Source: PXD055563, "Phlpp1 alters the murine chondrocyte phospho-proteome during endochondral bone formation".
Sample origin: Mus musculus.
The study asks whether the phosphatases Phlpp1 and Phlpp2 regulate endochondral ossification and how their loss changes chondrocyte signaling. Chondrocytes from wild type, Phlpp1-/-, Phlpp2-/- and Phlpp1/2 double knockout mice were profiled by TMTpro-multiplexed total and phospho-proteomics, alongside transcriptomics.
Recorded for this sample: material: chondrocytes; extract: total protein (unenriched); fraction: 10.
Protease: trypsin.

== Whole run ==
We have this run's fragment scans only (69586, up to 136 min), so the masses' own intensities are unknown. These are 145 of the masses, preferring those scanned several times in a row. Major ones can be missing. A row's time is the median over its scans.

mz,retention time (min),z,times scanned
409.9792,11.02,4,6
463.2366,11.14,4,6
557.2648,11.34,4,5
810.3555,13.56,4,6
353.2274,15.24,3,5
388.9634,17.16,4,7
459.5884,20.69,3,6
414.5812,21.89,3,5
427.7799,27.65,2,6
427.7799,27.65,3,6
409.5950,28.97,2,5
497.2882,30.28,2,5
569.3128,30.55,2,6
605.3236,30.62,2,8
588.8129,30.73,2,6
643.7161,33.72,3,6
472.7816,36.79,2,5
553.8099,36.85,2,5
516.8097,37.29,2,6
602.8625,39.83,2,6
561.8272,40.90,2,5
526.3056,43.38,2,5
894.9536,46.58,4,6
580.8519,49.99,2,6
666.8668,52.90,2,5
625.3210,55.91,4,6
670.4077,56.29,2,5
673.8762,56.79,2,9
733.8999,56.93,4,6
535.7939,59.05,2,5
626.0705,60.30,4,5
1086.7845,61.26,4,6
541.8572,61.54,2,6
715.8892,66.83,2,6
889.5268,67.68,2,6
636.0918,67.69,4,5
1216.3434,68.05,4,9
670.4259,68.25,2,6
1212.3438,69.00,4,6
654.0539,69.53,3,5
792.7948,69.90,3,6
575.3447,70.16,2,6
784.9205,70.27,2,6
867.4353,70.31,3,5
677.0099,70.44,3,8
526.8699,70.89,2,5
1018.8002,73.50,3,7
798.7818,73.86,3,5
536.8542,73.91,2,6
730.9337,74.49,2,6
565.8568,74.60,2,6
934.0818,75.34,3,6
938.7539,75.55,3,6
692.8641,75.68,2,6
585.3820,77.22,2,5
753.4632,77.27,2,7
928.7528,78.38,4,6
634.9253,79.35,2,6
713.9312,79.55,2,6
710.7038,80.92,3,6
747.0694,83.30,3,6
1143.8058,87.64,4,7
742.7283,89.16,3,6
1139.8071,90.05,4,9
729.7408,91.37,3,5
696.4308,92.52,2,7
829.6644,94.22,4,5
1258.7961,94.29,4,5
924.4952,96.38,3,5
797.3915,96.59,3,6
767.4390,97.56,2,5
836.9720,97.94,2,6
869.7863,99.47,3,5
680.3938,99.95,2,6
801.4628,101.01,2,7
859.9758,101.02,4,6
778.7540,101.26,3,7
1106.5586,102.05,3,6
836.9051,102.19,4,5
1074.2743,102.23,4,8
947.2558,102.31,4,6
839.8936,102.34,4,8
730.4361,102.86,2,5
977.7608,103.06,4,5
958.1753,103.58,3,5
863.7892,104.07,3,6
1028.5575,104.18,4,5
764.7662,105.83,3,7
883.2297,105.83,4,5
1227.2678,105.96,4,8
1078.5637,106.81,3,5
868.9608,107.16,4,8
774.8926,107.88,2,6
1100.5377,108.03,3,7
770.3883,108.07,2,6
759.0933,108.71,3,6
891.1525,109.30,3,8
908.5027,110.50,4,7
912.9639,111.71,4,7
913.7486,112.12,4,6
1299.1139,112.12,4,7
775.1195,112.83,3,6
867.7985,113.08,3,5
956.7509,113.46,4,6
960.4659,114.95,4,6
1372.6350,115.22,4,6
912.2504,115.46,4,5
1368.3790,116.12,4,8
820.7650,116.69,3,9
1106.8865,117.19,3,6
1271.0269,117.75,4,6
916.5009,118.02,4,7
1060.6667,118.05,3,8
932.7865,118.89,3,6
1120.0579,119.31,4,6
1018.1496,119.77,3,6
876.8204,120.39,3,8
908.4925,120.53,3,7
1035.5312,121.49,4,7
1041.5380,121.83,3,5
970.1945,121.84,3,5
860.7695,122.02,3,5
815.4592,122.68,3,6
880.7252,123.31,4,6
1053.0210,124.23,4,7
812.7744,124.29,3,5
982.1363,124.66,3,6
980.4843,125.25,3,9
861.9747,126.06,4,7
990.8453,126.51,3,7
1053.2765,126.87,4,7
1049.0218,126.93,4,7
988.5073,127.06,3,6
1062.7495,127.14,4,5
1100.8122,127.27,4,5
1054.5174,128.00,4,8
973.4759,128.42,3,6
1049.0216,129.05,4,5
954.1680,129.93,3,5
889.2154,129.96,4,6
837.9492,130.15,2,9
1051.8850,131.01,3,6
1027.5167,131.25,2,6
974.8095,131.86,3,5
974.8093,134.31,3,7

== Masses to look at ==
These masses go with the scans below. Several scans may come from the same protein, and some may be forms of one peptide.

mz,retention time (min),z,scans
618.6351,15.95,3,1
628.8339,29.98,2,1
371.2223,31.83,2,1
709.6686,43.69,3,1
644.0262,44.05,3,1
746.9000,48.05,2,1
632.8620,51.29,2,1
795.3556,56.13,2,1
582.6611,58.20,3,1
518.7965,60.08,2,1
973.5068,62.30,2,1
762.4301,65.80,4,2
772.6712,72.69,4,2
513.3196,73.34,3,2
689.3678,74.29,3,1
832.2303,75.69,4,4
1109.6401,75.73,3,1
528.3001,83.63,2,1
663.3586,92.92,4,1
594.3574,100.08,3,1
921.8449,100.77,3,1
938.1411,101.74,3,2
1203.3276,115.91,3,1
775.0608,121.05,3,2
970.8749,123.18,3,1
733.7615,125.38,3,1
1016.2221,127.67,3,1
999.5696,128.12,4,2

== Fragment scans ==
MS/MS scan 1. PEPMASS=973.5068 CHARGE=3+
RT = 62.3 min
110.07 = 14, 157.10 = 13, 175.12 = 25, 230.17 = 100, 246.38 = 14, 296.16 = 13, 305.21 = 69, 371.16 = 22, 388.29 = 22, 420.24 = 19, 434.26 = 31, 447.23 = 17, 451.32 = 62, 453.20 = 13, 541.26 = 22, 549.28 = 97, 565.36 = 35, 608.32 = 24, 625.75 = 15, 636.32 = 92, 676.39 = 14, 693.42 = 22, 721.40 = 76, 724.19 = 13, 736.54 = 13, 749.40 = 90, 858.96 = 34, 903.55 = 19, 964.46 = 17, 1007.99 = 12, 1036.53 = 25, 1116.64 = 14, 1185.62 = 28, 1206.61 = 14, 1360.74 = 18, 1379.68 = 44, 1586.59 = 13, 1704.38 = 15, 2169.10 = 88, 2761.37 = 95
Candidates, best first:
1. (tmtpro)-EDSLPPEEAREPSGESPIQNK(tmtpro) with an M+1 precursor: 99%
Protein: Erlin-1 (Erlin1, Q91X78)
Ions assigned: [(451.32, "y1 +K(tmtpro)"), (565.36, "y2 +N"), (693.42, "y3 +Q"), (903.55, "y5 +PI"), (1360.74, "y10"), (858.96, "y13^2+ +ARE"), (1036.53, "y16^2+ +PEE"), (2169.10, "y17 +P"), (434.26, "b1 +(tmtpro)-E"), (549.28, "b2 +D"), (636.32, "b3 +S"), (749.40, "b4 +L"), (964.46, "b15^2+"), (676.39, "y3-17"), (608.32, "a3"), (721.40, "a4"), (371.16, "internal-EPSG"), (453.20, "internal-PPEE"), (305.21, "intact tag")]

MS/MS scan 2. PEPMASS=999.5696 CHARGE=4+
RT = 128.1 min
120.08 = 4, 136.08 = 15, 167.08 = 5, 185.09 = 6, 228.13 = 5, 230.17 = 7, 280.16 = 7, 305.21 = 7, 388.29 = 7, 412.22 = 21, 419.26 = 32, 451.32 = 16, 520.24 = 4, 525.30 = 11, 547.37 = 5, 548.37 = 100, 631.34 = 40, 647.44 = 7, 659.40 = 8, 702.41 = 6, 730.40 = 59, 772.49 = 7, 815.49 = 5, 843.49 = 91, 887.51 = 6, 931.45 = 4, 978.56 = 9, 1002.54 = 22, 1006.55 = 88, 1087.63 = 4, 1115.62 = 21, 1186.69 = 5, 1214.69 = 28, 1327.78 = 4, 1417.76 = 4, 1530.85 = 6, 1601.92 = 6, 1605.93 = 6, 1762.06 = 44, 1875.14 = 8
Candidates, best first:
1. (tmtpro)-NPDVLYPSLNIGSFDLAIPEK(tmtpro)IDDLVPK(tmtpro): 90%
Protein: Alpha-1,3/1,6-mannosyltransferase ALG2 (Alg2, Q9DBE8)
Ions assigned: [(451.32, "y1 +K(tmtpro)"), (548.37, "y2 +P"), (647.44, "y3 +V"), (1762.06, "y10"), (1875.14, "y11 +I"), (419.26, "b1 +(tmtpro)-N"), (631.34, "b3 +PD"), (730.40, "b4 +V"), (843.49, "b5 +L"), (1006.55, "b6 +Y"), (1417.76, "b10"), (1530.85, "b11 +I"), (702.41, "a4"), (815.49, "a5"), (978.56, "a6"), (167.08, "internal-PS-18"), (185.09, "internal-PS"), (228.13, "internal-LN"), (412.22, "internal-PSLN"), (525.30, "internal-PSLNI"), (659.40, "internal-PEK(tmtpro)"), (772.49, "internal-IPEK(tmtpro)"), (887.51, "internal-PEK(tmtpro)ID"), (1002.54, "internal-PEK(tmtpro)IDD"), (120.08, "Imm-F"), (136.08, "Imm-Y"), (305.21, "intact tag")]

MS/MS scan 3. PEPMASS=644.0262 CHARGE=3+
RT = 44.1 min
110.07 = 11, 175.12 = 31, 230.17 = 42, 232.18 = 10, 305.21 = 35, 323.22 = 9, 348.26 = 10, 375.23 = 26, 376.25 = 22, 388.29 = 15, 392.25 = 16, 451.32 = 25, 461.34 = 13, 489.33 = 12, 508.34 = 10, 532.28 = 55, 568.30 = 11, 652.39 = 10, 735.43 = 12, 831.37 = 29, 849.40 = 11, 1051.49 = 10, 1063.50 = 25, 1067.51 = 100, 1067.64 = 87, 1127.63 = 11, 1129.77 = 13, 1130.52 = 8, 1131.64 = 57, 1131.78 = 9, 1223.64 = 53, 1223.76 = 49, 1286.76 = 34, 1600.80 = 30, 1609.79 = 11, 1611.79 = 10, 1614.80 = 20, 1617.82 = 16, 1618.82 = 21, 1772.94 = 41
Candidates, best first:
1. (tmtpro)-SVGTK(tmtpro)W(ox)DVSGNR: 35%
Protein: Bifunctional glutamate/proline--tRNA ligase (Eprs1, Q8CGC7), if the peptide is right
Ions assigned: [(175.12, "y1 +R"), (532.28, "y5"), (392.25, "b1 +(tmtpro)-S"), (831.37, "y7-18"), (305.21, "intact tag")]

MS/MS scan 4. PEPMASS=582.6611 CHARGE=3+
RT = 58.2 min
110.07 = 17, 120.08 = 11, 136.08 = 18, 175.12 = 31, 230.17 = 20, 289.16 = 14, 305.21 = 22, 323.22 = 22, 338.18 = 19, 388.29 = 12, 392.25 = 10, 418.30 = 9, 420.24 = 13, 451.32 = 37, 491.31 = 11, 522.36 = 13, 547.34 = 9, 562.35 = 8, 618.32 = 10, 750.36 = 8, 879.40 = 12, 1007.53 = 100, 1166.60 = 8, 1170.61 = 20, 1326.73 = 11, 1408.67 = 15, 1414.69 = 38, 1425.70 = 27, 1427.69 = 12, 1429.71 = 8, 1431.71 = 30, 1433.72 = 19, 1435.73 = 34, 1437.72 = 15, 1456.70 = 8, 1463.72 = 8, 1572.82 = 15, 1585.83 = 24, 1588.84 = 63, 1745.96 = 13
Candidates, best first:
1. (tmtpro)-DNSEEFLK(tmtpro)R: 90%
Protein: Ataxin-2 (Atxn2, O70305)
Ions assigned: [(175.12, "y1 +R"), (1326.73, "y8"), (420.24, "b1 +(tmtpro)-D"), (750.36, "b4 +NSE"), (879.40, "b5 +E"), (392.25, "a1"), (1745.96, "parent"), (120.08, "Imm-F"), (305.21, "intact tag")]

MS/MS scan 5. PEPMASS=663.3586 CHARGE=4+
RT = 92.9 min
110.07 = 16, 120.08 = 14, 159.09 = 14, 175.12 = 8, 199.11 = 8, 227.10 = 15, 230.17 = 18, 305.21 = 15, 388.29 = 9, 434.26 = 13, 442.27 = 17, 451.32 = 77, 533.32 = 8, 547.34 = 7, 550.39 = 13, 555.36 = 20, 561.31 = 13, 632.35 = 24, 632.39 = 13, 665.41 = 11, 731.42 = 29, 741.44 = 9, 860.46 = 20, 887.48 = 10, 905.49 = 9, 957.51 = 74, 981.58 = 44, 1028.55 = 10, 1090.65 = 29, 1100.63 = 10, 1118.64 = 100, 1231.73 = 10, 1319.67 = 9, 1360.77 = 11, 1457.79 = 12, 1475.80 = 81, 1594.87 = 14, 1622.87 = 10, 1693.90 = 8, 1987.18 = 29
Candidates, best first:
1. (tmtpro)-EK(tmtpro)N(deam)HIEDFAPEVAWVTR: 99%
Protein: Bifunctional glutamate/proline--tRNA ligase (Eprs1, Q8CGC7)
Ions assigned: [(175.12, "y1 +R"), (561.31, "y4 +WVT"), (632.35, "y5 +A"), (731.42, "y6 +V"), (860.46, "y7 +E"), (957.51, "y8 +P"), (1028.55, "y9 +A"), (434.26, "b1 +(tmtpro)-E"), (981.58, "b3 +K(tmtpro)N(deam)"), (1118.64, "b4 +H"), (1231.73, "b5 +I"), (1360.77, "b6 +E"), (1475.80, "b7 +D"), (1622.87, "b8 +F"), (1693.90, "b9 +A"), (1100.63, "b4-18"), (1457.79, "b7-18"), (1090.65, "a4"), (1594.87, "a8"), (199.11, "internal-PE-28"), (227.10, "internal-PE"), (110.07, "Imm-H"), (120.08, "Imm-F"), (159.09, "Imm-W"), (305.21, "intact tag")]

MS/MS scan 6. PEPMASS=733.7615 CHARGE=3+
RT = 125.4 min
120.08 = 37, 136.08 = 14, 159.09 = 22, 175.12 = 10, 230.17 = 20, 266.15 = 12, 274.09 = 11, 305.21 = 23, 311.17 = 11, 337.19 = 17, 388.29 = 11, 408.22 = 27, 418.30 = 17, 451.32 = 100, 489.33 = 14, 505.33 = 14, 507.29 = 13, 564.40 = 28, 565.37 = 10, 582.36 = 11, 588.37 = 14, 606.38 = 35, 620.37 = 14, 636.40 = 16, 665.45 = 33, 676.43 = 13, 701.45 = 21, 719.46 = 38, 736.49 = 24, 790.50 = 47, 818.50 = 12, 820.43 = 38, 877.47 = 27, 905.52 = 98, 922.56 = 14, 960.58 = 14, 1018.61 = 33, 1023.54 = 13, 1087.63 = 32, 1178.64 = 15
Candidates, best first:
1. (tmtpro)-SLTLADLC(cam)VWATLK(tmtpro): 98%
Protein: Bifunctional glutamate/proline--tRNA ligase (Eprs1, Q8CGC7)
Ions assigned: [(451.32, "y1 +K(tmtpro)"), (564.40, "y2 +L"), (665.45, "y3 +T"), (736.49, "y4 +A"), (922.56, "y5 +W"), (505.33, "b2 +(tmtpro)-SL"), (606.38, "b3 +T"), (719.46, "b4 +L"), (790.50, "b5 +A"), (905.52, "b6 +D"), (1018.61, "b7 +L"), (1178.64, "b8 +C(cam)"), (588.37, "b3-18"), (701.45, "b4-18"), (159.09, "Imm-W"), (305.21, "intact tag")]

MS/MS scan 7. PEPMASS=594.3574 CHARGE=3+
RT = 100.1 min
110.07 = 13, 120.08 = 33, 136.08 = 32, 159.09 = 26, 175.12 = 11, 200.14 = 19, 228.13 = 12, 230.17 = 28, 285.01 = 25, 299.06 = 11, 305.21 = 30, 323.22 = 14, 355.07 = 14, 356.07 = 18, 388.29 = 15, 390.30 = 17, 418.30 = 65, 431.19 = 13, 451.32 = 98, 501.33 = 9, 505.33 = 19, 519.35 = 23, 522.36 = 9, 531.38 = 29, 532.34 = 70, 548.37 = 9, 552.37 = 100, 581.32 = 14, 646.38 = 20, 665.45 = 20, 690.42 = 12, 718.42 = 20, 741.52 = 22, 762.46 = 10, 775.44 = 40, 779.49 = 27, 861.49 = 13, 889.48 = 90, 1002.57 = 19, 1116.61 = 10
Candidates, best first:
1. (tmtpro)-INWGNINITK(tmtpro): 99%
Protein: Bifunctional glutamate/proline--tRNA ligase (Eprs1, Q8CGC7)
Ions assigned: [(451.32, "y1 +K(tmtpro)"), (552.37, "y2 +T"), (665.45, "y3 +I"), (779.49, "y4 +N"), (418.30, "b1 +(tmtpro)-I"), (532.34, "b2 +N"), (718.42, "b3 +W"), (775.44, "b4 +G"), (889.48, "b5 +N"), (1002.57, "b6 +I"), (1116.61, "b7 +N"), (762.46, "y4-17"), (390.30, "a1"), (690.42, "a3"), (861.49, "a5"), (200.14, "internal-NI-28"), (228.13, "internal-NI"), (159.09, "Imm-W"), (305.21, "intact tag")]

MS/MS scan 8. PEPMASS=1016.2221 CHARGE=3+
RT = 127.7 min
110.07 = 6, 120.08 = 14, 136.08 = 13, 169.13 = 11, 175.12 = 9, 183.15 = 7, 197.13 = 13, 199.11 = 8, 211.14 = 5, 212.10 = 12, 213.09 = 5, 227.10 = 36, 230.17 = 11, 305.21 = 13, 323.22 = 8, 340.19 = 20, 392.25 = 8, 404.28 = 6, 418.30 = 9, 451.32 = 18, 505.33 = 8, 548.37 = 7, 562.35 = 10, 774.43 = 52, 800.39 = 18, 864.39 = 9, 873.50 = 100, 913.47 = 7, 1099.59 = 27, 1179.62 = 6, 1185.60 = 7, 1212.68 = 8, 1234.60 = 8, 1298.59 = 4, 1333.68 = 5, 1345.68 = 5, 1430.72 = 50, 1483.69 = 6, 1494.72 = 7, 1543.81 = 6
Candidates, best first:
1. (tmtpro)-SLGPDVPELIILPVYSALPSEM(ox)QTR with an M+1 precursor: 80%
2. (tmtpro)-SLGPDVPELIILPVYSALP(ox)SEMQTR with an M+1 precursor: 10%
The site of the modification is ambiguous.
Protein: ATP-dependent RNA helicase DHX8 (Dhx8, A2A4P0)
Ions assigned for the first candidate: [(175.12, "y1 +R"), (864.39, "y7"), (1298.59, "y11"), (1494.72, "y13 +PV"), (392.25, "b1 +(tmtpro)-S"), (505.33, "b2 +L"), (562.35, "b3 +G"), (774.43, "b5 +PD"), (873.50, "b6 +V"), (1099.59, "b8 +PE"), (1212.68, "b9 +L"), (800.39, "y7-64"), (913.47, "y8-64"), (1234.60, "y11-64"), (1430.72, "y13-64"), (1543.81, "y14-64"), (169.13, "internal-VP-28"), (183.15, "internal-LP-28"), (197.13, "internal-VP"), (199.11, "internal-PE-28"), (211.14, "internal-LP"), (213.09, "internal-PD"), (227.10, "internal-PE"), (340.19, "internal-PEL"), (136.08, "Imm-Y"), (305.21, "intact tag")]

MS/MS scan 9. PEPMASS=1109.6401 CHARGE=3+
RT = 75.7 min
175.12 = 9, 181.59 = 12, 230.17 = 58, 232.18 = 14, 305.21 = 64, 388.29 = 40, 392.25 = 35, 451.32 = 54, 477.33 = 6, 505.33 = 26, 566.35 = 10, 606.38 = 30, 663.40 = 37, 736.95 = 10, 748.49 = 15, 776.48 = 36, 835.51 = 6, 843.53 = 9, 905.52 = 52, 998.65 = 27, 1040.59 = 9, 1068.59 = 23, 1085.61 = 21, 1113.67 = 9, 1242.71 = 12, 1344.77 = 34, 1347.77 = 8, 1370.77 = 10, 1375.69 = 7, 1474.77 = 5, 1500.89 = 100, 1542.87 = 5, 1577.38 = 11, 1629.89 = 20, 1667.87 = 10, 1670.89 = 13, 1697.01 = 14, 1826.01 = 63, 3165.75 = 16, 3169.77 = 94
Candidates, best first:
1. (tmtpro)-SLTGIEYK(tmtpro)PVSATGAEDK(tmtpro)DK(tmtpro) with an M+1 precursor: 99%
Protein: Bifunctional glutamate/proline--tRNA ligase (Eprs1, Q8CGC7)
Ions assigned: [(451.32, "y1 +K(tmtpro)"), (566.35, "y2 +D"), (998.65, "y3 +K(tmtpro)"), (1113.67, "y4 +D"), (1242.71, "y5 +E"), (1370.77, "y7 +GA"), (1629.89, "y10 +SAT"), (1826.01, "y12 +PV"), (392.25, "b1 +(tmtpro)-S"), (505.33, "b2 +L"), (606.38, "b3 +T"), (663.40, "b4 +G"), (776.48, "b5 +I"), (905.52, "b6 +E"), (1068.59, "b7 +Y"), (1500.89, "b8 +K(tmtpro)"), (1697.01, "b10 +PV"), (477.33, "a2"), (748.49, "a5"), (1040.59, "a7"), (305.21, "intact tag")]

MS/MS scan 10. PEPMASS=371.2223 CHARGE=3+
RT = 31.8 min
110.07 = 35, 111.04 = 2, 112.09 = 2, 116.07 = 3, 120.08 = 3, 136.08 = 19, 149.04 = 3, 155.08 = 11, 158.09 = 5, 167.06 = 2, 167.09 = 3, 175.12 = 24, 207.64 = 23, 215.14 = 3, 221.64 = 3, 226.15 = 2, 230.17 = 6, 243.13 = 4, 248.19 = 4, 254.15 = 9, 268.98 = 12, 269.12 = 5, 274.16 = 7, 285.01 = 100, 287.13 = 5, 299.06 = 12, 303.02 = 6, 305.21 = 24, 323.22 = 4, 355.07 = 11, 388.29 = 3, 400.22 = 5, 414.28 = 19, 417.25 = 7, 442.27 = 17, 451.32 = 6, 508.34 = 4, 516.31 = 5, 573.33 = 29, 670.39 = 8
Candidates, best first:
1. (tmtpro)-HPGVLER: 99%
Protein: Nuclear receptor corepressor 2 (Ncor2, Q9WU42)
Ions assigned: [(175.12, "y1 +R"), (417.25, "y3 +LE"), (516.31, "y4 +V"), (573.33, "y5 +G"), (670.39, "y6 +P"), (442.27, "b1 +(tmtpro)-H"), (221.64, "b1^2+"), (158.09, "y1-17"), (287.13, "y2-17"), (400.22, "y3-17"), (414.28, "a1"), (254.15, "internal-PGV"), (110.07, "Imm-H"), (112.09, "Imm-R-17"), (305.21, "intact tag")]

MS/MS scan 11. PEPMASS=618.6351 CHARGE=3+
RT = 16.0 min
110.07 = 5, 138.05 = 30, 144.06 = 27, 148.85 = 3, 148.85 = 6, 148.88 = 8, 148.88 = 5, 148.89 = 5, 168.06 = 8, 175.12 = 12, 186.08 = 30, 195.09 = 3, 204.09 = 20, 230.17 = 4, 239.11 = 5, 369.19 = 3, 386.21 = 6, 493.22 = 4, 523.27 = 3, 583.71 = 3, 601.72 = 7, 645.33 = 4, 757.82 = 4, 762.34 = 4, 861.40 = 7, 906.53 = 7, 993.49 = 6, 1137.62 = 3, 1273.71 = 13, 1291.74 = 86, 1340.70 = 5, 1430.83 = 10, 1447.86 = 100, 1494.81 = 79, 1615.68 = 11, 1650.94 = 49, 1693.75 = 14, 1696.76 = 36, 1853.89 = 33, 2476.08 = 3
Candidates, best first:
1. (tmtpro)-SSGGREDSESPGTQR: 60%
Protein: Jupiter microtubule associated homolog 1 (Jpt1, P97825), if the peptide is right
Ions assigned: [(175.12, "y1 +R"), (645.33, "y6"), (861.40, "y8 +SE"), (993.49, "b7"), (386.21, "y3-18"), (1853.89, "parent")]

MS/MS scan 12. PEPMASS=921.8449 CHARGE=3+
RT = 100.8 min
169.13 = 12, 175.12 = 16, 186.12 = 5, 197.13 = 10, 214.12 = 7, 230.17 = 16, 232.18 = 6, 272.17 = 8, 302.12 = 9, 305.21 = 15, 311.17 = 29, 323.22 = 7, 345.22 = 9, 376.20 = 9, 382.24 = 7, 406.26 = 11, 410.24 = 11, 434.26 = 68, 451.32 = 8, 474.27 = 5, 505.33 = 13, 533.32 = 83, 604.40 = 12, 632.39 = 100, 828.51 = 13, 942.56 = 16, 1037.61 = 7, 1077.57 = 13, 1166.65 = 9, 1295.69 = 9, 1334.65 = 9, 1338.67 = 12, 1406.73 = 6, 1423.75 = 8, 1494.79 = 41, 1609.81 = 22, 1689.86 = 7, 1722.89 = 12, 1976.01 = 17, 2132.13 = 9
Candidates, best first:
1. (tmtpro)-EVVPVNVLDAQEEMK(tmtpro)EVAR: 99%
Protein: Bifunctional glutamate/proline--tRNA ligase (Eprs1, Q8CGC7)
Ions assigned: [(175.12, "y1 +R"), (345.22, "y3 +VA"), (474.27, "y4 +E"), (1037.61, "y6 +MK(tmtpro)"), (1166.65, "y7 +E"), (1295.69, "y8 +E"), (1423.75, "y9 +Q"), (1494.79, "y10 +A"), (1609.81, "y11 +D"), (1722.89, "y12 +L"), (2132.13, "y16"), (434.26, "b1 +(tmtpro)-E"), (533.32, "b2 +V"), (632.39, "b3 +V"), (828.51, "b5 +PV"), (942.56, "b6 +N"), (1406.73, "y9-17"), (406.26, "a1"), (505.33, "a2"), (604.40, "a3"), (169.13, "internal-VP-28"), (186.12, "internal-VN-28"), (197.13, "internal-VP"), (214.12, "internal-VN"), (311.17, "internal-PVN"), (410.24, "internal-VPVN"), (305.21, "intact tag")]

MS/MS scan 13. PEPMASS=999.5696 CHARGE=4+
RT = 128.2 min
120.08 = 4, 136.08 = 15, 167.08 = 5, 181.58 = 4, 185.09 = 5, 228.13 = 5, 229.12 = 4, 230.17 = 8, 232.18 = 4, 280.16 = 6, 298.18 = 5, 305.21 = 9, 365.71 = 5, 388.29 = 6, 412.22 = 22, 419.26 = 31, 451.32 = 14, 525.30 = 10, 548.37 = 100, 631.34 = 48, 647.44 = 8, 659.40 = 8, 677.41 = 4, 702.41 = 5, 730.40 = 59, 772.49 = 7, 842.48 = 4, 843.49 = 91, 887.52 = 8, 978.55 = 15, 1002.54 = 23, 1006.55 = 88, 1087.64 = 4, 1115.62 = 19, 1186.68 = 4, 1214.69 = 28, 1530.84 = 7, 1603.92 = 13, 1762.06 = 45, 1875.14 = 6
Same precursor as scan 2 and at about the same time. Recurring here: scan 2's b5, b6, b11, y1, y2, y3, y10 and y11.
Candidates, best first:
1. (tmtpro)-NPDVLYPSLNIGSFDLAIPEK(tmtpro)IDDLVPK(tmtpro): 90%
Protein: Alpha-1,3/1,6-mannosyltransferase ALG2 (Alg2, Q9DBE8)
Ions assigned: [(451.32, "y1 +K(tmtpro)"), (548.37, "y2 +P"), (647.44, "y3 +V"), (1762.06, "y10"), (1875.14, "y11 +I"), (419.26, "b1 +(tmtpro)-N"), (631.34, "b3 +PD"), (730.40, "b4 +V"), (843.49, "b5 +L"), (1006.55, "b6 +Y"), (1530.84, "b11"), (702.41, "a4"), (978.55, "a6"), (167.08, "internal-PS-18"), (185.09, "internal-PS"), (228.13, "internal-LN"), (229.12, "internal-DL"), (280.16, "internal-PSL-18"), (298.18, "internal-PSL"), (412.22, "internal-PSLN"), (525.30, "internal-PSLNI"), (659.40, "internal-PEK(tmtpro)"), (772.49, "internal-IPEK(tmtpro)"), (887.52, "internal-PEK(tmtpro)ID"), (1002.54, "internal-PEK(tmtpro)IDD"), (120.08, "Imm-F"), (136.08, "Imm-Y"), (305.21, "intact tag")]

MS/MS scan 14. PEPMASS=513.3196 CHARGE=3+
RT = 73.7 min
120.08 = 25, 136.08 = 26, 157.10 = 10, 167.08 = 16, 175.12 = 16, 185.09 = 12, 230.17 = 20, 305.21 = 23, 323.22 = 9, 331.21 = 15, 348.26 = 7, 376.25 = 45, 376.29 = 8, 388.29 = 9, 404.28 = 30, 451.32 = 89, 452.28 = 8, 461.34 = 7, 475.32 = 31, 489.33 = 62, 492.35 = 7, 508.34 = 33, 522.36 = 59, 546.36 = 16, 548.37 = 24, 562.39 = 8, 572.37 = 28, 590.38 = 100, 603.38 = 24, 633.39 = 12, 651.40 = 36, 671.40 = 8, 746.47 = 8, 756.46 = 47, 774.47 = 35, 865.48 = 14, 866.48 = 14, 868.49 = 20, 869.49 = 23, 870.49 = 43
Candidates, best first:
1. (tmtpro)-ALTPSIEAK(tmtpro): 99%
Protein: Ataxin-2 (Atxn2, O70305)
Ions assigned: [(451.32, "y1 +K(tmtpro)"), (522.36, "y2 +A"), (651.40, "y3 +E"), (376.25, "b1 +(tmtpro)-A"), (489.33, "b2 +L"), (590.38, "b3 +T"), (774.47, "b5 +PS"), (633.39, "y3-18"), (746.47, "y4-18"), (572.37, "b3-18"), (756.46, "b5-18"), (348.26, "a1"), (461.34, "a2"), (562.39, "a3"), (157.10, "internal-PS-28"), (167.08, "internal-PS-18"), (185.09, "internal-PS"), (305.21, "intact tag")]

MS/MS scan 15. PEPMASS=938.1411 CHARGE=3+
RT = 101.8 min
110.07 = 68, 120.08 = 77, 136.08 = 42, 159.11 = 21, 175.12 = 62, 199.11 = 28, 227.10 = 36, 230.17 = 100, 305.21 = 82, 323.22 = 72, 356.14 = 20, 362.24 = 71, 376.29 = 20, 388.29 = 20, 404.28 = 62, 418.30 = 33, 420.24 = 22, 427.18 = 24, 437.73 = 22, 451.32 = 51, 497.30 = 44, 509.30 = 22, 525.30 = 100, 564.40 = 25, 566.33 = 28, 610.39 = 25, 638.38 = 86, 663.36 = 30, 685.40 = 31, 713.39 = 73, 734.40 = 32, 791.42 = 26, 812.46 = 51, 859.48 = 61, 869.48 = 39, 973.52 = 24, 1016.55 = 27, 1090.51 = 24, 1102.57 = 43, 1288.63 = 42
Candidates, best first:
1. (tmtpro)-VSN(deam)GAGTM(ox)SVSLVADENPFAQGALR: 85%
Protein: Gelsolin (GSN, Q3SX14, Bos taurus), a common contaminant
Ions assigned: [(175.12, "y1 +R"), (859.48, "y8"), (973.52, "y9 +N"), (1102.57, "y10 +E"), (1288.63, "y12 +AD"), (404.28, "b1 +(tmtpro)-V"), (663.36, "b4 +SN(deam)G"), (734.40, "b5 +A"), (791.42, "b6 +G"), (376.29, "a1"), (120.08, "Imm-F"), (305.21, "intact tag")]

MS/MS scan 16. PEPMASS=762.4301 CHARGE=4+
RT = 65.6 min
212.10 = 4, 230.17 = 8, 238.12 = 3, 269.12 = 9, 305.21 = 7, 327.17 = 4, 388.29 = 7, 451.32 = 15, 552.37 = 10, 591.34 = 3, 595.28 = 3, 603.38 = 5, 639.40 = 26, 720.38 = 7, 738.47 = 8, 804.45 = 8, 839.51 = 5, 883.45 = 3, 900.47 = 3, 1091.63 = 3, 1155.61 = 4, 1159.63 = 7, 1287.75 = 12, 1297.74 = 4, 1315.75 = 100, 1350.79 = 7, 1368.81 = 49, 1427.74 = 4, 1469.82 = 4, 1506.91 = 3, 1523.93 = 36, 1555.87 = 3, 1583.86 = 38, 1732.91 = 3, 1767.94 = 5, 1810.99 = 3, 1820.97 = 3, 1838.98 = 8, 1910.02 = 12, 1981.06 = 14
Candidates, best first:
1. (tmtpro)-TGQEYK(tmtpro)PGNPSAAAVQTVSTK(tmtpro): 99%
Protein: Bifunctional glutamate/proline--tRNA ligase (Eprs1, Q8CGC7)
Ions assigned: [(451.32, "y1 +K(tmtpro)"), (552.37, "y2 +T"), (639.40, "y3 +S"), (738.47, "y4 +V"), (839.51, "y5 +T"), (591.34, "b3 +(tmtpro)-TGQ"), (720.38, "b4 +E"), (883.45, "b5 +Y"), (1315.75, "b6 +K(tmtpro)"), (1469.82, "b8 +PG"), (1583.86, "b9 +N"), (1767.94, "b11 +PS"), (1838.98, "b12 +A"), (1910.02, "b13 +A"), (1981.06, "b14 +A"), (1297.74, "b6-18"), (1820.97, "b12-18"), (1287.75, "a6"), (1555.87, "a9"), (1810.99, "a12"), (212.10, "internal-NP"), (269.12, "internal-PGN"), (327.17, "internal-PSAA"), (305.21, "intact tag")]

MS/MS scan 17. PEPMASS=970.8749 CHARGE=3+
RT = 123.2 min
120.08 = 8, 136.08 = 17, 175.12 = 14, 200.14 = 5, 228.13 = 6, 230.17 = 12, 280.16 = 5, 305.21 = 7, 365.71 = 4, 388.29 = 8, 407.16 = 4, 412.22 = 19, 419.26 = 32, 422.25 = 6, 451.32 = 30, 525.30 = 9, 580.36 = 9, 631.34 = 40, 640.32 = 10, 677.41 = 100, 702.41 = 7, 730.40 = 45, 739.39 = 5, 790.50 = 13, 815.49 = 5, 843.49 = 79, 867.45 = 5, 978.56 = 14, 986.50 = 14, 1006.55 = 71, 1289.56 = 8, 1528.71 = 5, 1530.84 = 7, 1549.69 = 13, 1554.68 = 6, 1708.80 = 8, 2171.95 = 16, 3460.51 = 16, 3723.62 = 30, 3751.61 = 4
Compared with scan 2, the neutral mass is about 1084.65 Da lighter. The peaks in common include scan 2's b1, b3, b4, b5, b6, b11 and y1. Moved by the same mass: that scan's y10 to 677.41 (y3 here), y11 to 790.50 (y4 here).
Candidates, best first:
1. (tmtpro)-NPDVLYPSLNIGSFDLAIPEK(tmtpro): 99%
Protein: Alpha-1,3/1,6-mannosyltransferase ALG2 (Alg2, Q9DBE8)
Ions assigned: [(451.32, "y1 +K(tmtpro)"), (580.36, "y2 +E"), (677.41, "y3 +P"), (790.50, "y4 +I"), (419.26, "b1 +(tmtpro)-N"), (631.34, "b3 +PD"), (730.40, "b4 +V"), (843.49, "b5 +L"), (1006.55, "b6 +Y"), (1530.84, "b11"), (702.41, "a4"), (815.49, "a5"), (978.56, "a6"), (200.14, "internal-LN-28"), (228.13, "internal-LN"), (407.16, "internal-GSFD"), (412.22, "internal-PSLN"), (525.30, "internal-PSLNI"), (120.08, "Imm-F"), (136.08, "Imm-Y"), (305.21, "intact tag")]

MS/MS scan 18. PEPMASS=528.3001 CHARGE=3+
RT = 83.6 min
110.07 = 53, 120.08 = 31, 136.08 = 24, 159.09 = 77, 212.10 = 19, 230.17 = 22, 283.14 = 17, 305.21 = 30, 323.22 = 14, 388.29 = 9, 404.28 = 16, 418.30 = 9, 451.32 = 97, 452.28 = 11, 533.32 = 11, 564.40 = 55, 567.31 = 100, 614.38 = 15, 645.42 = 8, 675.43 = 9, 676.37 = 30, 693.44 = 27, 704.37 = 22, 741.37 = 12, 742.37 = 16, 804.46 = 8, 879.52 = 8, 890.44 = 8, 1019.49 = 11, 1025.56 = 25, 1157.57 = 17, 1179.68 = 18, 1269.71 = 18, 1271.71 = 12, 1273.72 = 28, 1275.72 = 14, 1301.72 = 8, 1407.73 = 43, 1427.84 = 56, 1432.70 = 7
Candidates, best first:
1. (tmtpro)-FN(deam)HWELK(tmtpro): 99%
Protein: Bifunctional glutamate/proline--tRNA ligase (Eprs1, Q8CGC7)
Ions assigned: [(451.32, "y1 +K(tmtpro)"), (564.40, "y2 +L"), (693.44, "y3 +E"), (879.52, "y4 +W"), (452.28, "b1 +(tmtpro)-F"), (567.31, "b2 +N(deam)"), (704.37, "b3 +H"), (890.44, "b4 +W"), (1019.49, "b5 +E"), (675.43, "y3-18"), (676.37, "a3"), (110.07, "Imm-H"), (120.08, "Imm-F"), (159.09, "Imm-W"), (305.21, "intact tag")]

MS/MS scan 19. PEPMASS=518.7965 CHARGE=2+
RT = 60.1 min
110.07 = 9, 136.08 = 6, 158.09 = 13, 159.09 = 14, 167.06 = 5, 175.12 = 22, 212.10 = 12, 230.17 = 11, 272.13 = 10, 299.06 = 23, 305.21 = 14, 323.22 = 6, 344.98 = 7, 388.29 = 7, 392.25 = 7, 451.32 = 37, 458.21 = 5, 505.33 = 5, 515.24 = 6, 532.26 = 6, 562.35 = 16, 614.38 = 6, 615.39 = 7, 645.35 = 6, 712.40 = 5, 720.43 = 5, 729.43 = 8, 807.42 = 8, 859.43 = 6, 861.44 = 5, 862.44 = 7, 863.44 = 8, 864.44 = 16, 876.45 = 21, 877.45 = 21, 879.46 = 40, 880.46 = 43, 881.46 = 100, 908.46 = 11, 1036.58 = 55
Candidates, best first:
1. (tmtpro)-SLGWGGR: 99%
Protein: Alpha-1,3/1,6-mannosyltransferase ALG2 (Alg2, Q9DBE8)
Ions assigned: [(175.12, "y1 +R"), (532.26, "y5"), (645.35, "y6 +L"), (392.25, "b1 +(tmtpro)-S"), (505.33, "b2 +L"), (562.35, "b3 +G"), (158.09, "y1-17"), (272.13, "y3-17"), (458.21, "y4-17"), (515.24, "y5-17"), (1036.58, "parent"), (159.09, "Imm-W"), (305.21, "intact tag")]

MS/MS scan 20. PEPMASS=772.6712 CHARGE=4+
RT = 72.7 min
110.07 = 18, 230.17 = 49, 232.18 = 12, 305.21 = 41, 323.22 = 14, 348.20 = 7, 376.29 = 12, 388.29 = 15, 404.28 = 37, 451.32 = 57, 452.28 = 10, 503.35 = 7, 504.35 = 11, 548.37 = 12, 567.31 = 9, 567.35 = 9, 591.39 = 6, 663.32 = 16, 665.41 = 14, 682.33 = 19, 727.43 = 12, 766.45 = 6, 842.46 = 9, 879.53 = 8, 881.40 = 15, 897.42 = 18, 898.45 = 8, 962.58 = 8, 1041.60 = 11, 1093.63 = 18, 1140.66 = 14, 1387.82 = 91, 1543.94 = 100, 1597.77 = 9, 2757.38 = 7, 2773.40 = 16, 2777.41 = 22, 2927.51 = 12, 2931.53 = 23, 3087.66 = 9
Candidates, best first:
1. (tmtpro)-FDDTNPEK(tmtpro)EK(tmtpro)EDFEK(tmtpro): 99%
Protein: Bifunctional glutamate/proline--tRNA ligase (Eprs1, Q8CGC7)
Ions assigned: [(451.32, "y1 +K(tmtpro)"), (727.43, "y3 +FE"), (842.46, "y4 +D"), (452.28, "b1 +(tmtpro)-F"), (567.31, "b2 +D"), (682.33, "b3 +D"), (897.42, "b5 +TN"), (3087.66, "parent"), (305.21, "intact tag")]

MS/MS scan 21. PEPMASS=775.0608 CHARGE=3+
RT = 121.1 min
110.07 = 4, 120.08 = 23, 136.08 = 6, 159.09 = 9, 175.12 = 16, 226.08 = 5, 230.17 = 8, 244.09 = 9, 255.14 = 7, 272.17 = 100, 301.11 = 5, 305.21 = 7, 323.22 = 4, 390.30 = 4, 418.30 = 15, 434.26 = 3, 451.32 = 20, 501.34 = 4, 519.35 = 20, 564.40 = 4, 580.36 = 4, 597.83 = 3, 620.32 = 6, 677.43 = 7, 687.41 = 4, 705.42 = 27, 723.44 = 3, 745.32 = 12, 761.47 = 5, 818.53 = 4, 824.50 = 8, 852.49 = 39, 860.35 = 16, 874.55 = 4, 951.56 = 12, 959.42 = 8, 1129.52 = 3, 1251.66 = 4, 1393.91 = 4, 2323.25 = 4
Candidates, best first:
1. (tmtpro)-LTWFVNEGLVDGWDDPR: 99%
Protein: Bifunctional glutamate/proline--tRNA ligase (Eprs1, Q8CGC7)
Ions assigned: [(175.12, "y1 +R"), (272.17, "y2 +P"), (745.32, "y6"), (860.35, "y7 +D"), (959.42, "y8 +V"), (1129.52, "y10 +GL"), (418.30, "b1 +(tmtpro)-L"), (519.35, "b2 +T"), (705.42, "b3 +W"), (852.49, "b4 +F"), (951.56, "b5 +V"), (1251.66, "b8 +NEG"), (255.14, "y2-17"), (501.34, "b2-18"), (687.41, "b3-18"), (390.30, "a1"), (677.43, "a3"), (824.50, "a4"), (226.08, "internal-NE-18"), (244.09, "internal-NE"), (301.11, "internal-NEG"), (120.08, "Imm-F"), (159.09, "Imm-W"), (305.21, "intact tag")]

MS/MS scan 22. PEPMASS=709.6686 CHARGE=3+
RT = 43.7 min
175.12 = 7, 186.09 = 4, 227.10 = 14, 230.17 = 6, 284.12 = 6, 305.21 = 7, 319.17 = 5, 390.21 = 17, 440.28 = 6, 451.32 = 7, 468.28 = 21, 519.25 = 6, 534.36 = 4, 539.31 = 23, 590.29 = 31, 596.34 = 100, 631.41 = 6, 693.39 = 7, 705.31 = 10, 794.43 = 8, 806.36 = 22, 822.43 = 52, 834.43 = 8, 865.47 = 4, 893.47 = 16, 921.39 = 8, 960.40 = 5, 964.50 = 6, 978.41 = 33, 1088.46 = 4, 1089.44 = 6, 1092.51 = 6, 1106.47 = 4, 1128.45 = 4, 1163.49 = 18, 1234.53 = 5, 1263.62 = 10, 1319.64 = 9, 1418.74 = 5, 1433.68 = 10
Candidates, best first:
1. (tmtpro)-YAGPEAAGQGDTDAEAGSR: 99%
Protein: ATP-dependent RNA helicase DDX51 (Ddx51, Q6P9R1)
Ions assigned: [(175.12, "y1 +R"), (319.17, "y3 +GS"), (390.21, "y4 +A"), (519.25, "y5 +E"), (590.29, "y6 +A"), (705.31, "y7 +D"), (806.36, "y8 +T"), (921.39, "y9 +D"), (978.41, "y10 +G"), (1106.47, "y11 +Q"), (1163.49, "y12 +G"), (1234.53, "y13 +A"), (468.28, "b1 +(tmtpro)-Y"), (539.31, "b2 +A"), (596.34, "b3 +G"), (693.39, "b4 +P"), (822.43, "b5 +E"), (893.47, "b6 +A"), (964.50, "b7 +A"), (960.40, "y10-18"), (1088.46, "y11-18"), (1089.44, "y11-17"), (440.28, "a1"), (794.43, "a5"), (865.47, "a6"), (186.09, "internal-GQ"), (227.10, "internal-PE"), (284.12, "internal-GPE"), (305.21, "intact tag")]

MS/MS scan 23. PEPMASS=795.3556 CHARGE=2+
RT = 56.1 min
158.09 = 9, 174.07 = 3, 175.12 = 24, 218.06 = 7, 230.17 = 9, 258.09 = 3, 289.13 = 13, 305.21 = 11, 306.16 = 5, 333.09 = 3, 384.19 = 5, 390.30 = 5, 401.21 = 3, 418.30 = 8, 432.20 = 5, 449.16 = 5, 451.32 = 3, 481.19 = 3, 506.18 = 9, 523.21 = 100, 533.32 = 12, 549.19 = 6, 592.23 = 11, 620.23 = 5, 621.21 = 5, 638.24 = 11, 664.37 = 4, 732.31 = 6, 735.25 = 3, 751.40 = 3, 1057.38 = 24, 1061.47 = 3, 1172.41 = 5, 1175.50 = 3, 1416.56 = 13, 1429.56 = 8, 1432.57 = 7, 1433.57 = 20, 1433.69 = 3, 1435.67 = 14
Candidates, best first:
1. (tmtpro)-IDMSSNN(deam)GC(cam)MR: 99%
Protein: Bifunctional glutamate/proline--tRNA ligase (Eprs1, Q8CGC7)
Ions assigned: [(175.12, "y1 +R"), (306.16, "y2 +M"), (523.21, "y4 +GC(cam)"), (638.24, "y5 +N(deam)"), (1057.38, "y9"), (1172.41, "y10 +D"), (418.30, "b1 +(tmtpro)-I"), (533.32, "b2 +D"), (664.37, "b3 +M"), (751.40, "b4 +S"), (158.09, "y1-17"), (289.13, "y2-17"), (449.16, "y3-17"), (506.18, "y4-17"), (621.21, "y5-17"), (735.25, "y6-17"), (390.30, "a1"), (218.06, "internal-GC(cam)"), (333.09, "internal-N(deam)GC(cam)"), (305.21, "intact tag")]

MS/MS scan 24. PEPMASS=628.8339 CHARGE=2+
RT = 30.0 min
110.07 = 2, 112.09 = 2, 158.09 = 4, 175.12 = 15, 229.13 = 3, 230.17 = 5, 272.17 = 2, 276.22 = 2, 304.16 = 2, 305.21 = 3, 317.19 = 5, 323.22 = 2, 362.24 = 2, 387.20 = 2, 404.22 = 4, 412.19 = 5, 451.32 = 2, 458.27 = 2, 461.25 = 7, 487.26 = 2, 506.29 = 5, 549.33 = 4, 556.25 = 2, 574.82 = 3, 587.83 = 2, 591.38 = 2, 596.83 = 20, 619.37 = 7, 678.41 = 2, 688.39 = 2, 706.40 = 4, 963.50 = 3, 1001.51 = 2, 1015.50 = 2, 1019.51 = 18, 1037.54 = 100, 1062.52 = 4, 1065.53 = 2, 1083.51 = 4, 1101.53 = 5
Candidates, best first:
1. (tmtpro)-GSGLSM(ox)SAAR: 99%
Protein: Nuclear receptor corepressor 2 (Ncor2, Q9WU42)
Ions assigned: [(175.12, "y1 +R"), (317.19, "y3 +AA"), (404.22, "y4 +S"), (362.24, "b1 +(tmtpro)-G"), (506.29, "b3 +SG"), (619.37, "b4 +L"), (706.40, "b5 +S"), (158.09, "y1-17"), (229.13, "y2-17"), (387.20, "y4-17"), (487.26, "y5-64"), (688.39, "b5-18"), (591.38, "a4"), (678.41, "a5"), (596.83, "parent-64^2+"), (112.09, "Imm-R-17"), (305.21, "intact tag")]

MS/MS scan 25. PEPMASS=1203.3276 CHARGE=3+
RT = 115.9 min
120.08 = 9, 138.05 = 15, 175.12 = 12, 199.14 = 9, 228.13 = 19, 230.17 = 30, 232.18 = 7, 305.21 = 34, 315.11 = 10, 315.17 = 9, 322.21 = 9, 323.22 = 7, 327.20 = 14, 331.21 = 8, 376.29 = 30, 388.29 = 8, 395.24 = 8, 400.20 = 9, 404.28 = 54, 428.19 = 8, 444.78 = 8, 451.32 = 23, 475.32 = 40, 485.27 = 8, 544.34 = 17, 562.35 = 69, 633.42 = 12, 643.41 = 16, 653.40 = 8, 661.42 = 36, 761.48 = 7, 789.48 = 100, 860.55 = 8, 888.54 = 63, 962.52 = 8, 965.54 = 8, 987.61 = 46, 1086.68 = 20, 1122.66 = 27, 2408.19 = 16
Candidates, best first:
1. (tmtpro)-VASVQVVVIPC(cam)GITNALSEEDREALMAK(tmtpro): 90%
Protein: Bifunctional glutamate/proline--tRNA ligase (Eprs1, Q8CGC7)
Ions assigned: [(451.32, "y1 +K(tmtpro)"), (653.40, "y3 +MA"), (327.20, "y3^2+"), (1122.66, "y7"), (404.28, "b1 +(tmtpro)-V"), (475.32, "b2 +A"), (562.35, "b3 +S"), (661.42, "b4 +V"), (789.48, "b5 +Q"), (888.54, "b6 +V"), (987.61, "b7 +V"), (1086.68, "b8 +V"), (544.34, "b3-18"), (643.41, "b4-18"), (376.29, "a1"), (633.42, "a4"), (761.48, "a5"), (860.55, "a6"), (199.14, "internal-VV"), (228.13, "internal-VQ"), (315.11, "internal-PC(cam)G"), (315.17, "internal-SVQ"), (428.19, "internal-IPC(cam)G"), (305.21, "intact tag")]

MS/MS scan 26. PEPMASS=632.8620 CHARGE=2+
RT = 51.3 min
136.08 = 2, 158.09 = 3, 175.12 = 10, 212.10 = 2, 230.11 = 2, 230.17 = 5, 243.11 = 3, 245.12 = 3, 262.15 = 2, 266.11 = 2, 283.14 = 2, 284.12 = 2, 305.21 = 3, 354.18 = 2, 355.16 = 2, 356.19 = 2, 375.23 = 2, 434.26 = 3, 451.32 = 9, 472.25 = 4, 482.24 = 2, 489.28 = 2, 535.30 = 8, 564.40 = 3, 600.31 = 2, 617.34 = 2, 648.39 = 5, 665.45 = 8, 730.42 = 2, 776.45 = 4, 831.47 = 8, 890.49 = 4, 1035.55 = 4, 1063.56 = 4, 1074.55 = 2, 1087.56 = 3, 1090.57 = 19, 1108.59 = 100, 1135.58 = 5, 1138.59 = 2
Candidates, best first:
1. (tmtpro)-ETIQNLSR: 99%
Protein: Thyroid hormone receptor interactor 11 (Trip11, B2RY51)
Ions assigned: [(175.12, "y1 +R"), (262.15, "y2 +S"), (375.23, "y3 +L"), (489.28, "y4 +N"), (617.34, "y5 +Q"), (730.42, "y6 +I"), (831.47, "y7 +T"), (434.26, "b1 +(tmtpro)-E"), (535.30, "b2 +T"), (648.39, "b3 +I"), (776.45, "b4 +Q"), (890.49, "b5 +N"), (158.09, "y1-17"), (245.12, "y2-17"), (472.25, "y4-17"), (600.31, "y5-17"), (356.19, "internal-IQN"), (305.21, "intact tag")]

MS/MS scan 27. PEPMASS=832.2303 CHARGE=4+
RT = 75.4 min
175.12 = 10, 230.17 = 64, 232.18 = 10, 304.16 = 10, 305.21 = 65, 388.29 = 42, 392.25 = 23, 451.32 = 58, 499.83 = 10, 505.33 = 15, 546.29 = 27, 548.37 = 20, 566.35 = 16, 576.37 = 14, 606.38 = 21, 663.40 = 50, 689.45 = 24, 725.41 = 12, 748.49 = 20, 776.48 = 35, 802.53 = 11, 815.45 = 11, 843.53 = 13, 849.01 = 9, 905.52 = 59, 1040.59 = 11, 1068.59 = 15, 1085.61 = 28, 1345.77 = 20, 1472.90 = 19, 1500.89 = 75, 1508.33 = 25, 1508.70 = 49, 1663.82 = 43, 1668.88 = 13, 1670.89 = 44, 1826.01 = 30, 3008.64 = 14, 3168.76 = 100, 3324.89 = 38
Candidates, best first:
1. (tmtpro)-SLTGIEYK(tmtpro)PVSATGAEDK(tmtpro)DK(tmtpro): 99%
Protein: Bifunctional glutamate/proline--tRNA ligase (Eprs1, Q8CGC7)
Ions assigned: [(451.32, "y1 +K(tmtpro)"), (566.35, "y2 +D"), (499.83, "y3^2+ +K(tmtpro)"), (815.45, "y10^2+"), (1826.01, "y12 +PV"), (392.25, "b1 +(tmtpro)-S"), (505.33, "b2 +L"), (606.38, "b3 +T"), (663.40, "b4 +G"), (776.48, "b5 +I"), (905.52, "b6 +E"), (1068.59, "b7 +Y"), (1500.89, "b8 +K(tmtpro)"), (849.01, "b10^2+ +PV"), (748.49, "a5"), (1040.59, "a7"), (1472.90, "a8"), (725.41, "internal-EYK(tmtpro)"), (305.21, "intact tag")]

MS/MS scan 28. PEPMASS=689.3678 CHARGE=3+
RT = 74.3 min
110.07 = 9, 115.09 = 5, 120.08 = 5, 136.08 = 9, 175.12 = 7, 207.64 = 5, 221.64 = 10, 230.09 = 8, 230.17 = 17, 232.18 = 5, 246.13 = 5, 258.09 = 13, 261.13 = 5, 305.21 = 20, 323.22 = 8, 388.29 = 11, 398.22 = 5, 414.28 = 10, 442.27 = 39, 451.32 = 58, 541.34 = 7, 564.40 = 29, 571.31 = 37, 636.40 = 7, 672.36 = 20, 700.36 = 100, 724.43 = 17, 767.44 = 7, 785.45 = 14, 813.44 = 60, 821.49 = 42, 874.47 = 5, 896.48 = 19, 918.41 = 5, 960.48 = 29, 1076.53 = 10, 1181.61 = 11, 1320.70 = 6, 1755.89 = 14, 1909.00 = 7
Candidates, best first:
1. (tmtpro)-HEELM(ox)LGDPC(cam)LK(tmtpro): 99%
Protein: Bifunctional glutamate/proline--tRNA ligase (Eprs1, Q8CGC7)
Ions assigned: [(451.32, "y1 +K(tmtpro)"), (564.40, "y2 +L"), (724.43, "y3 +C(cam)"), (821.49, "y4 +P"), (442.27, "b1 +(tmtpro)-H"), (221.64, "b1^2+"), (571.31, "b2 +E"), (700.36, "b3 +E"), (813.44, "b4 +L"), (960.48, "b5 +M(ox)"), (398.22, "b4-18^2+"), (896.48, "b5-64"), (1181.61, "b8-64"), (414.28, "a1"), (672.36, "a3"), (785.45, "a4"), (230.09, "internal-PC(cam)-28"), (258.09, "internal-PC(cam)"), (261.13, "internal-LM(ox)"), (110.07, "Imm-H"), (305.21, "intact tag")]

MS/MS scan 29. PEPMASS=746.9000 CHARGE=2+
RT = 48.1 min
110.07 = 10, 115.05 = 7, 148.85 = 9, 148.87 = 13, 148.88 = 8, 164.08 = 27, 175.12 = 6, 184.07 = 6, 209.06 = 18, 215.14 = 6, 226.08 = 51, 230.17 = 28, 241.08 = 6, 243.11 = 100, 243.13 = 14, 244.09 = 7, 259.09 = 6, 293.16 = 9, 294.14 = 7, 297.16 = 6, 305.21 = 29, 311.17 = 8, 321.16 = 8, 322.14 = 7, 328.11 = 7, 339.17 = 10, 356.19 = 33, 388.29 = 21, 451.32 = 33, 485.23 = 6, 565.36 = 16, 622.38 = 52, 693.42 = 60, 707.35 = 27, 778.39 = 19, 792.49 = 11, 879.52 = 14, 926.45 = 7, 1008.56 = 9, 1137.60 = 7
Candidates, best first:
1. NQLEESVAGNK(tmtpro): 99%
Protein: Thyroid hormone receptor interactor 11 (Trip11, B2RY51)
Ions assigned: [(451.32, "y1 +K(tmtpro)"), (565.36, "y2 +N"), (622.38, "y3 +G"), (693.42, "y4 +A"), (792.49, "y5 +V"), (879.52, "y6 +S"), (1008.56, "y7 +E"), (1137.60, "y8 +E"), (243.11, "b2 +NQ"), (356.19, "b3 +L"), (485.23, "b4 +E"), (226.08, "b2-17"), (339.17, "b3-17"), (215.14, "internal-LE-28"), (241.08, "internal-EE-18"), (243.13, "internal-LE"), (259.09, "internal-EE"), (305.21, "intact tag")]

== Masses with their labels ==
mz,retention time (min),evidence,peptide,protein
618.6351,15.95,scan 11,(tmtpro)-SSGGREDSESPGTQR (uncertain),"Jpt1, if the peptide is right"
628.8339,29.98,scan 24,(tmtpro)-GSGLSM(ox)SAAR,Ncor2
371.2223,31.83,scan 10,(tmtpro)-HPGVLER,Ncor2
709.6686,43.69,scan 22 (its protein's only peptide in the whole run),(tmtpro)-YAGPEAAGQGDTDAEAGSR,Ddx51 (rests on one peptide)
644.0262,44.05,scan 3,(tmtpro)-SVGTK(tmtpro)W(ox)DVSGNR (only a guess),"Eprs1, if the peptide is right"
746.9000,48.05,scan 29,NQLEESVAGNK(tmtpro),Trip11
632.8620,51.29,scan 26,(tmtpro)-ETIQNLSR,Trip11
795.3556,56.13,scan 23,(tmtpro)-IDMSSNN(deam)GC(cam)MR,Eprs1
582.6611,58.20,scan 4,(tmtpro)-DNSEEFLK(tmtpro)R,Atxn2
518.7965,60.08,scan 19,(tmtpro)-SLGWGGR,Alg2
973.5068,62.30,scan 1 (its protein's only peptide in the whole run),(tmtpro)-EDSLPPEEAREPSGESPIQNK(tmtpro) with an M+1 precursor,Erlin1 (rests on one peptide)
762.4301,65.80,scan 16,(tmtpro)-TGQEYK(tmtpro)PGNPSAAAVQTVSTK(tmtpro),Eprs1
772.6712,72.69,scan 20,(tmtpro)-FDDTNPEK(tmtpro)EK(tmtpro)EDFEK(tmtpro),Eprs1
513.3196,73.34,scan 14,(tmtpro)-ALTPSIEAK(tmtpro),Atxn2
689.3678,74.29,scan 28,(tmtpro)-HEELM(ox)LGDPC(cam)LK(tmtpro),Eprs1
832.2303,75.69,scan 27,(tmtpro)-SLTGIEYK(tmtpro)PVSATGAEDK(tmtpro)DK(tmtpro),Eprs1
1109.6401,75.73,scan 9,(tmtpro)-SLTGIEYK(tmtpro)PVSATGAEDK(tmtpro)DK(tmtpro) with an M+1 precursor,Eprs1
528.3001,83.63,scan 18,(tmtpro)-FN(deam)HWELK(tmtpro),Eprs1
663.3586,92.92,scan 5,(tmtpro)-EK(tmtpro)N(deam)HIEDFAPEVAWVTR,Eprs1
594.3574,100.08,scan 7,(tmtpro)-INWGNINITK(tmtpro),Eprs1
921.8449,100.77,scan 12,(tmtpro)-EVVPVNVLDAQEEMK(tmtpro)EVAR,Eprs1
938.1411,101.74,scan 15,(tmtpro)-VSN(deam)GAGTM(ox)SVSLVADENPFAQGALR,"GSN of Bos taurus, a contaminant"
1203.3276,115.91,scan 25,(tmtpro)-VASVQVVVIPC(cam)GITNALSEEDREALMAK(tmtpro),Eprs1
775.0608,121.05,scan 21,(tmtpro)-LTWFVNEGLVDGWDDPR,Eprs1
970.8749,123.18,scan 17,(tmtpro)-NPDVLYPSLNIGSFDLAIPEK(tmtpro),Alg2
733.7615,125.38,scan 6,(tmtpro)-SLTLADLC(cam)VWATLK(tmtpro),Eprs1
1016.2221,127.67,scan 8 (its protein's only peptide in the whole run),(tmtpro)-SLGPDVPELIILPVYSALPSEM(ox)QTR with an M+1 precursor (site uncertain),Dhx8 (rests on one peptide)
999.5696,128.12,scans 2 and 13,(tmtpro)-NPDVLYPSLNIGSFDLAIPEK(tmtpro)IDDLVPK(tmtpro),Alg2

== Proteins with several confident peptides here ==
- Scans 2, 13, 17 and 19: 3 peptides of Alpha-1,3/1,6-mannosyltransferase ALG2 (Alg2, Q9DBE8). These scans cover residues 78-84 and 195-222 of its 415 residues.
- Scans 4 and 14: 2 peptides of Ataxin-2 (Atxn2, O70305). These scans cover residues 398-406 and 708-716 of its 1285 residues.
- Scans 5, 6, 7, 9, 12, 16, 18, 20, 21, 23, 25, 27 and 28: 12 peptides of Bifunctional glutamate/proline--tRNA ligase (Eprs1, Q8CGC7). These scans cover residues 116-129, 236-250, 342-352, 438-454, 514-532, 569-578, 651-662, 795-815, 944-963, 1090-1106, 1299-1326 and 1355-1361 of its 1512 residues. Scan 3 may belong here too.
- Scans 10 and 24: 2 peptides of Nuclear receptor corepressor 2 (Ncor2, Q9WU42). These scans cover residues 358-367 and 1119-1125 of its 2472 residues.
- Scans 26 and 29: 2 peptides of Thyroid hormone receptor interactor 11 (Trip11, B2RY51). These scans cover residues 691-701 and 1154-1161 of its 1976 residues.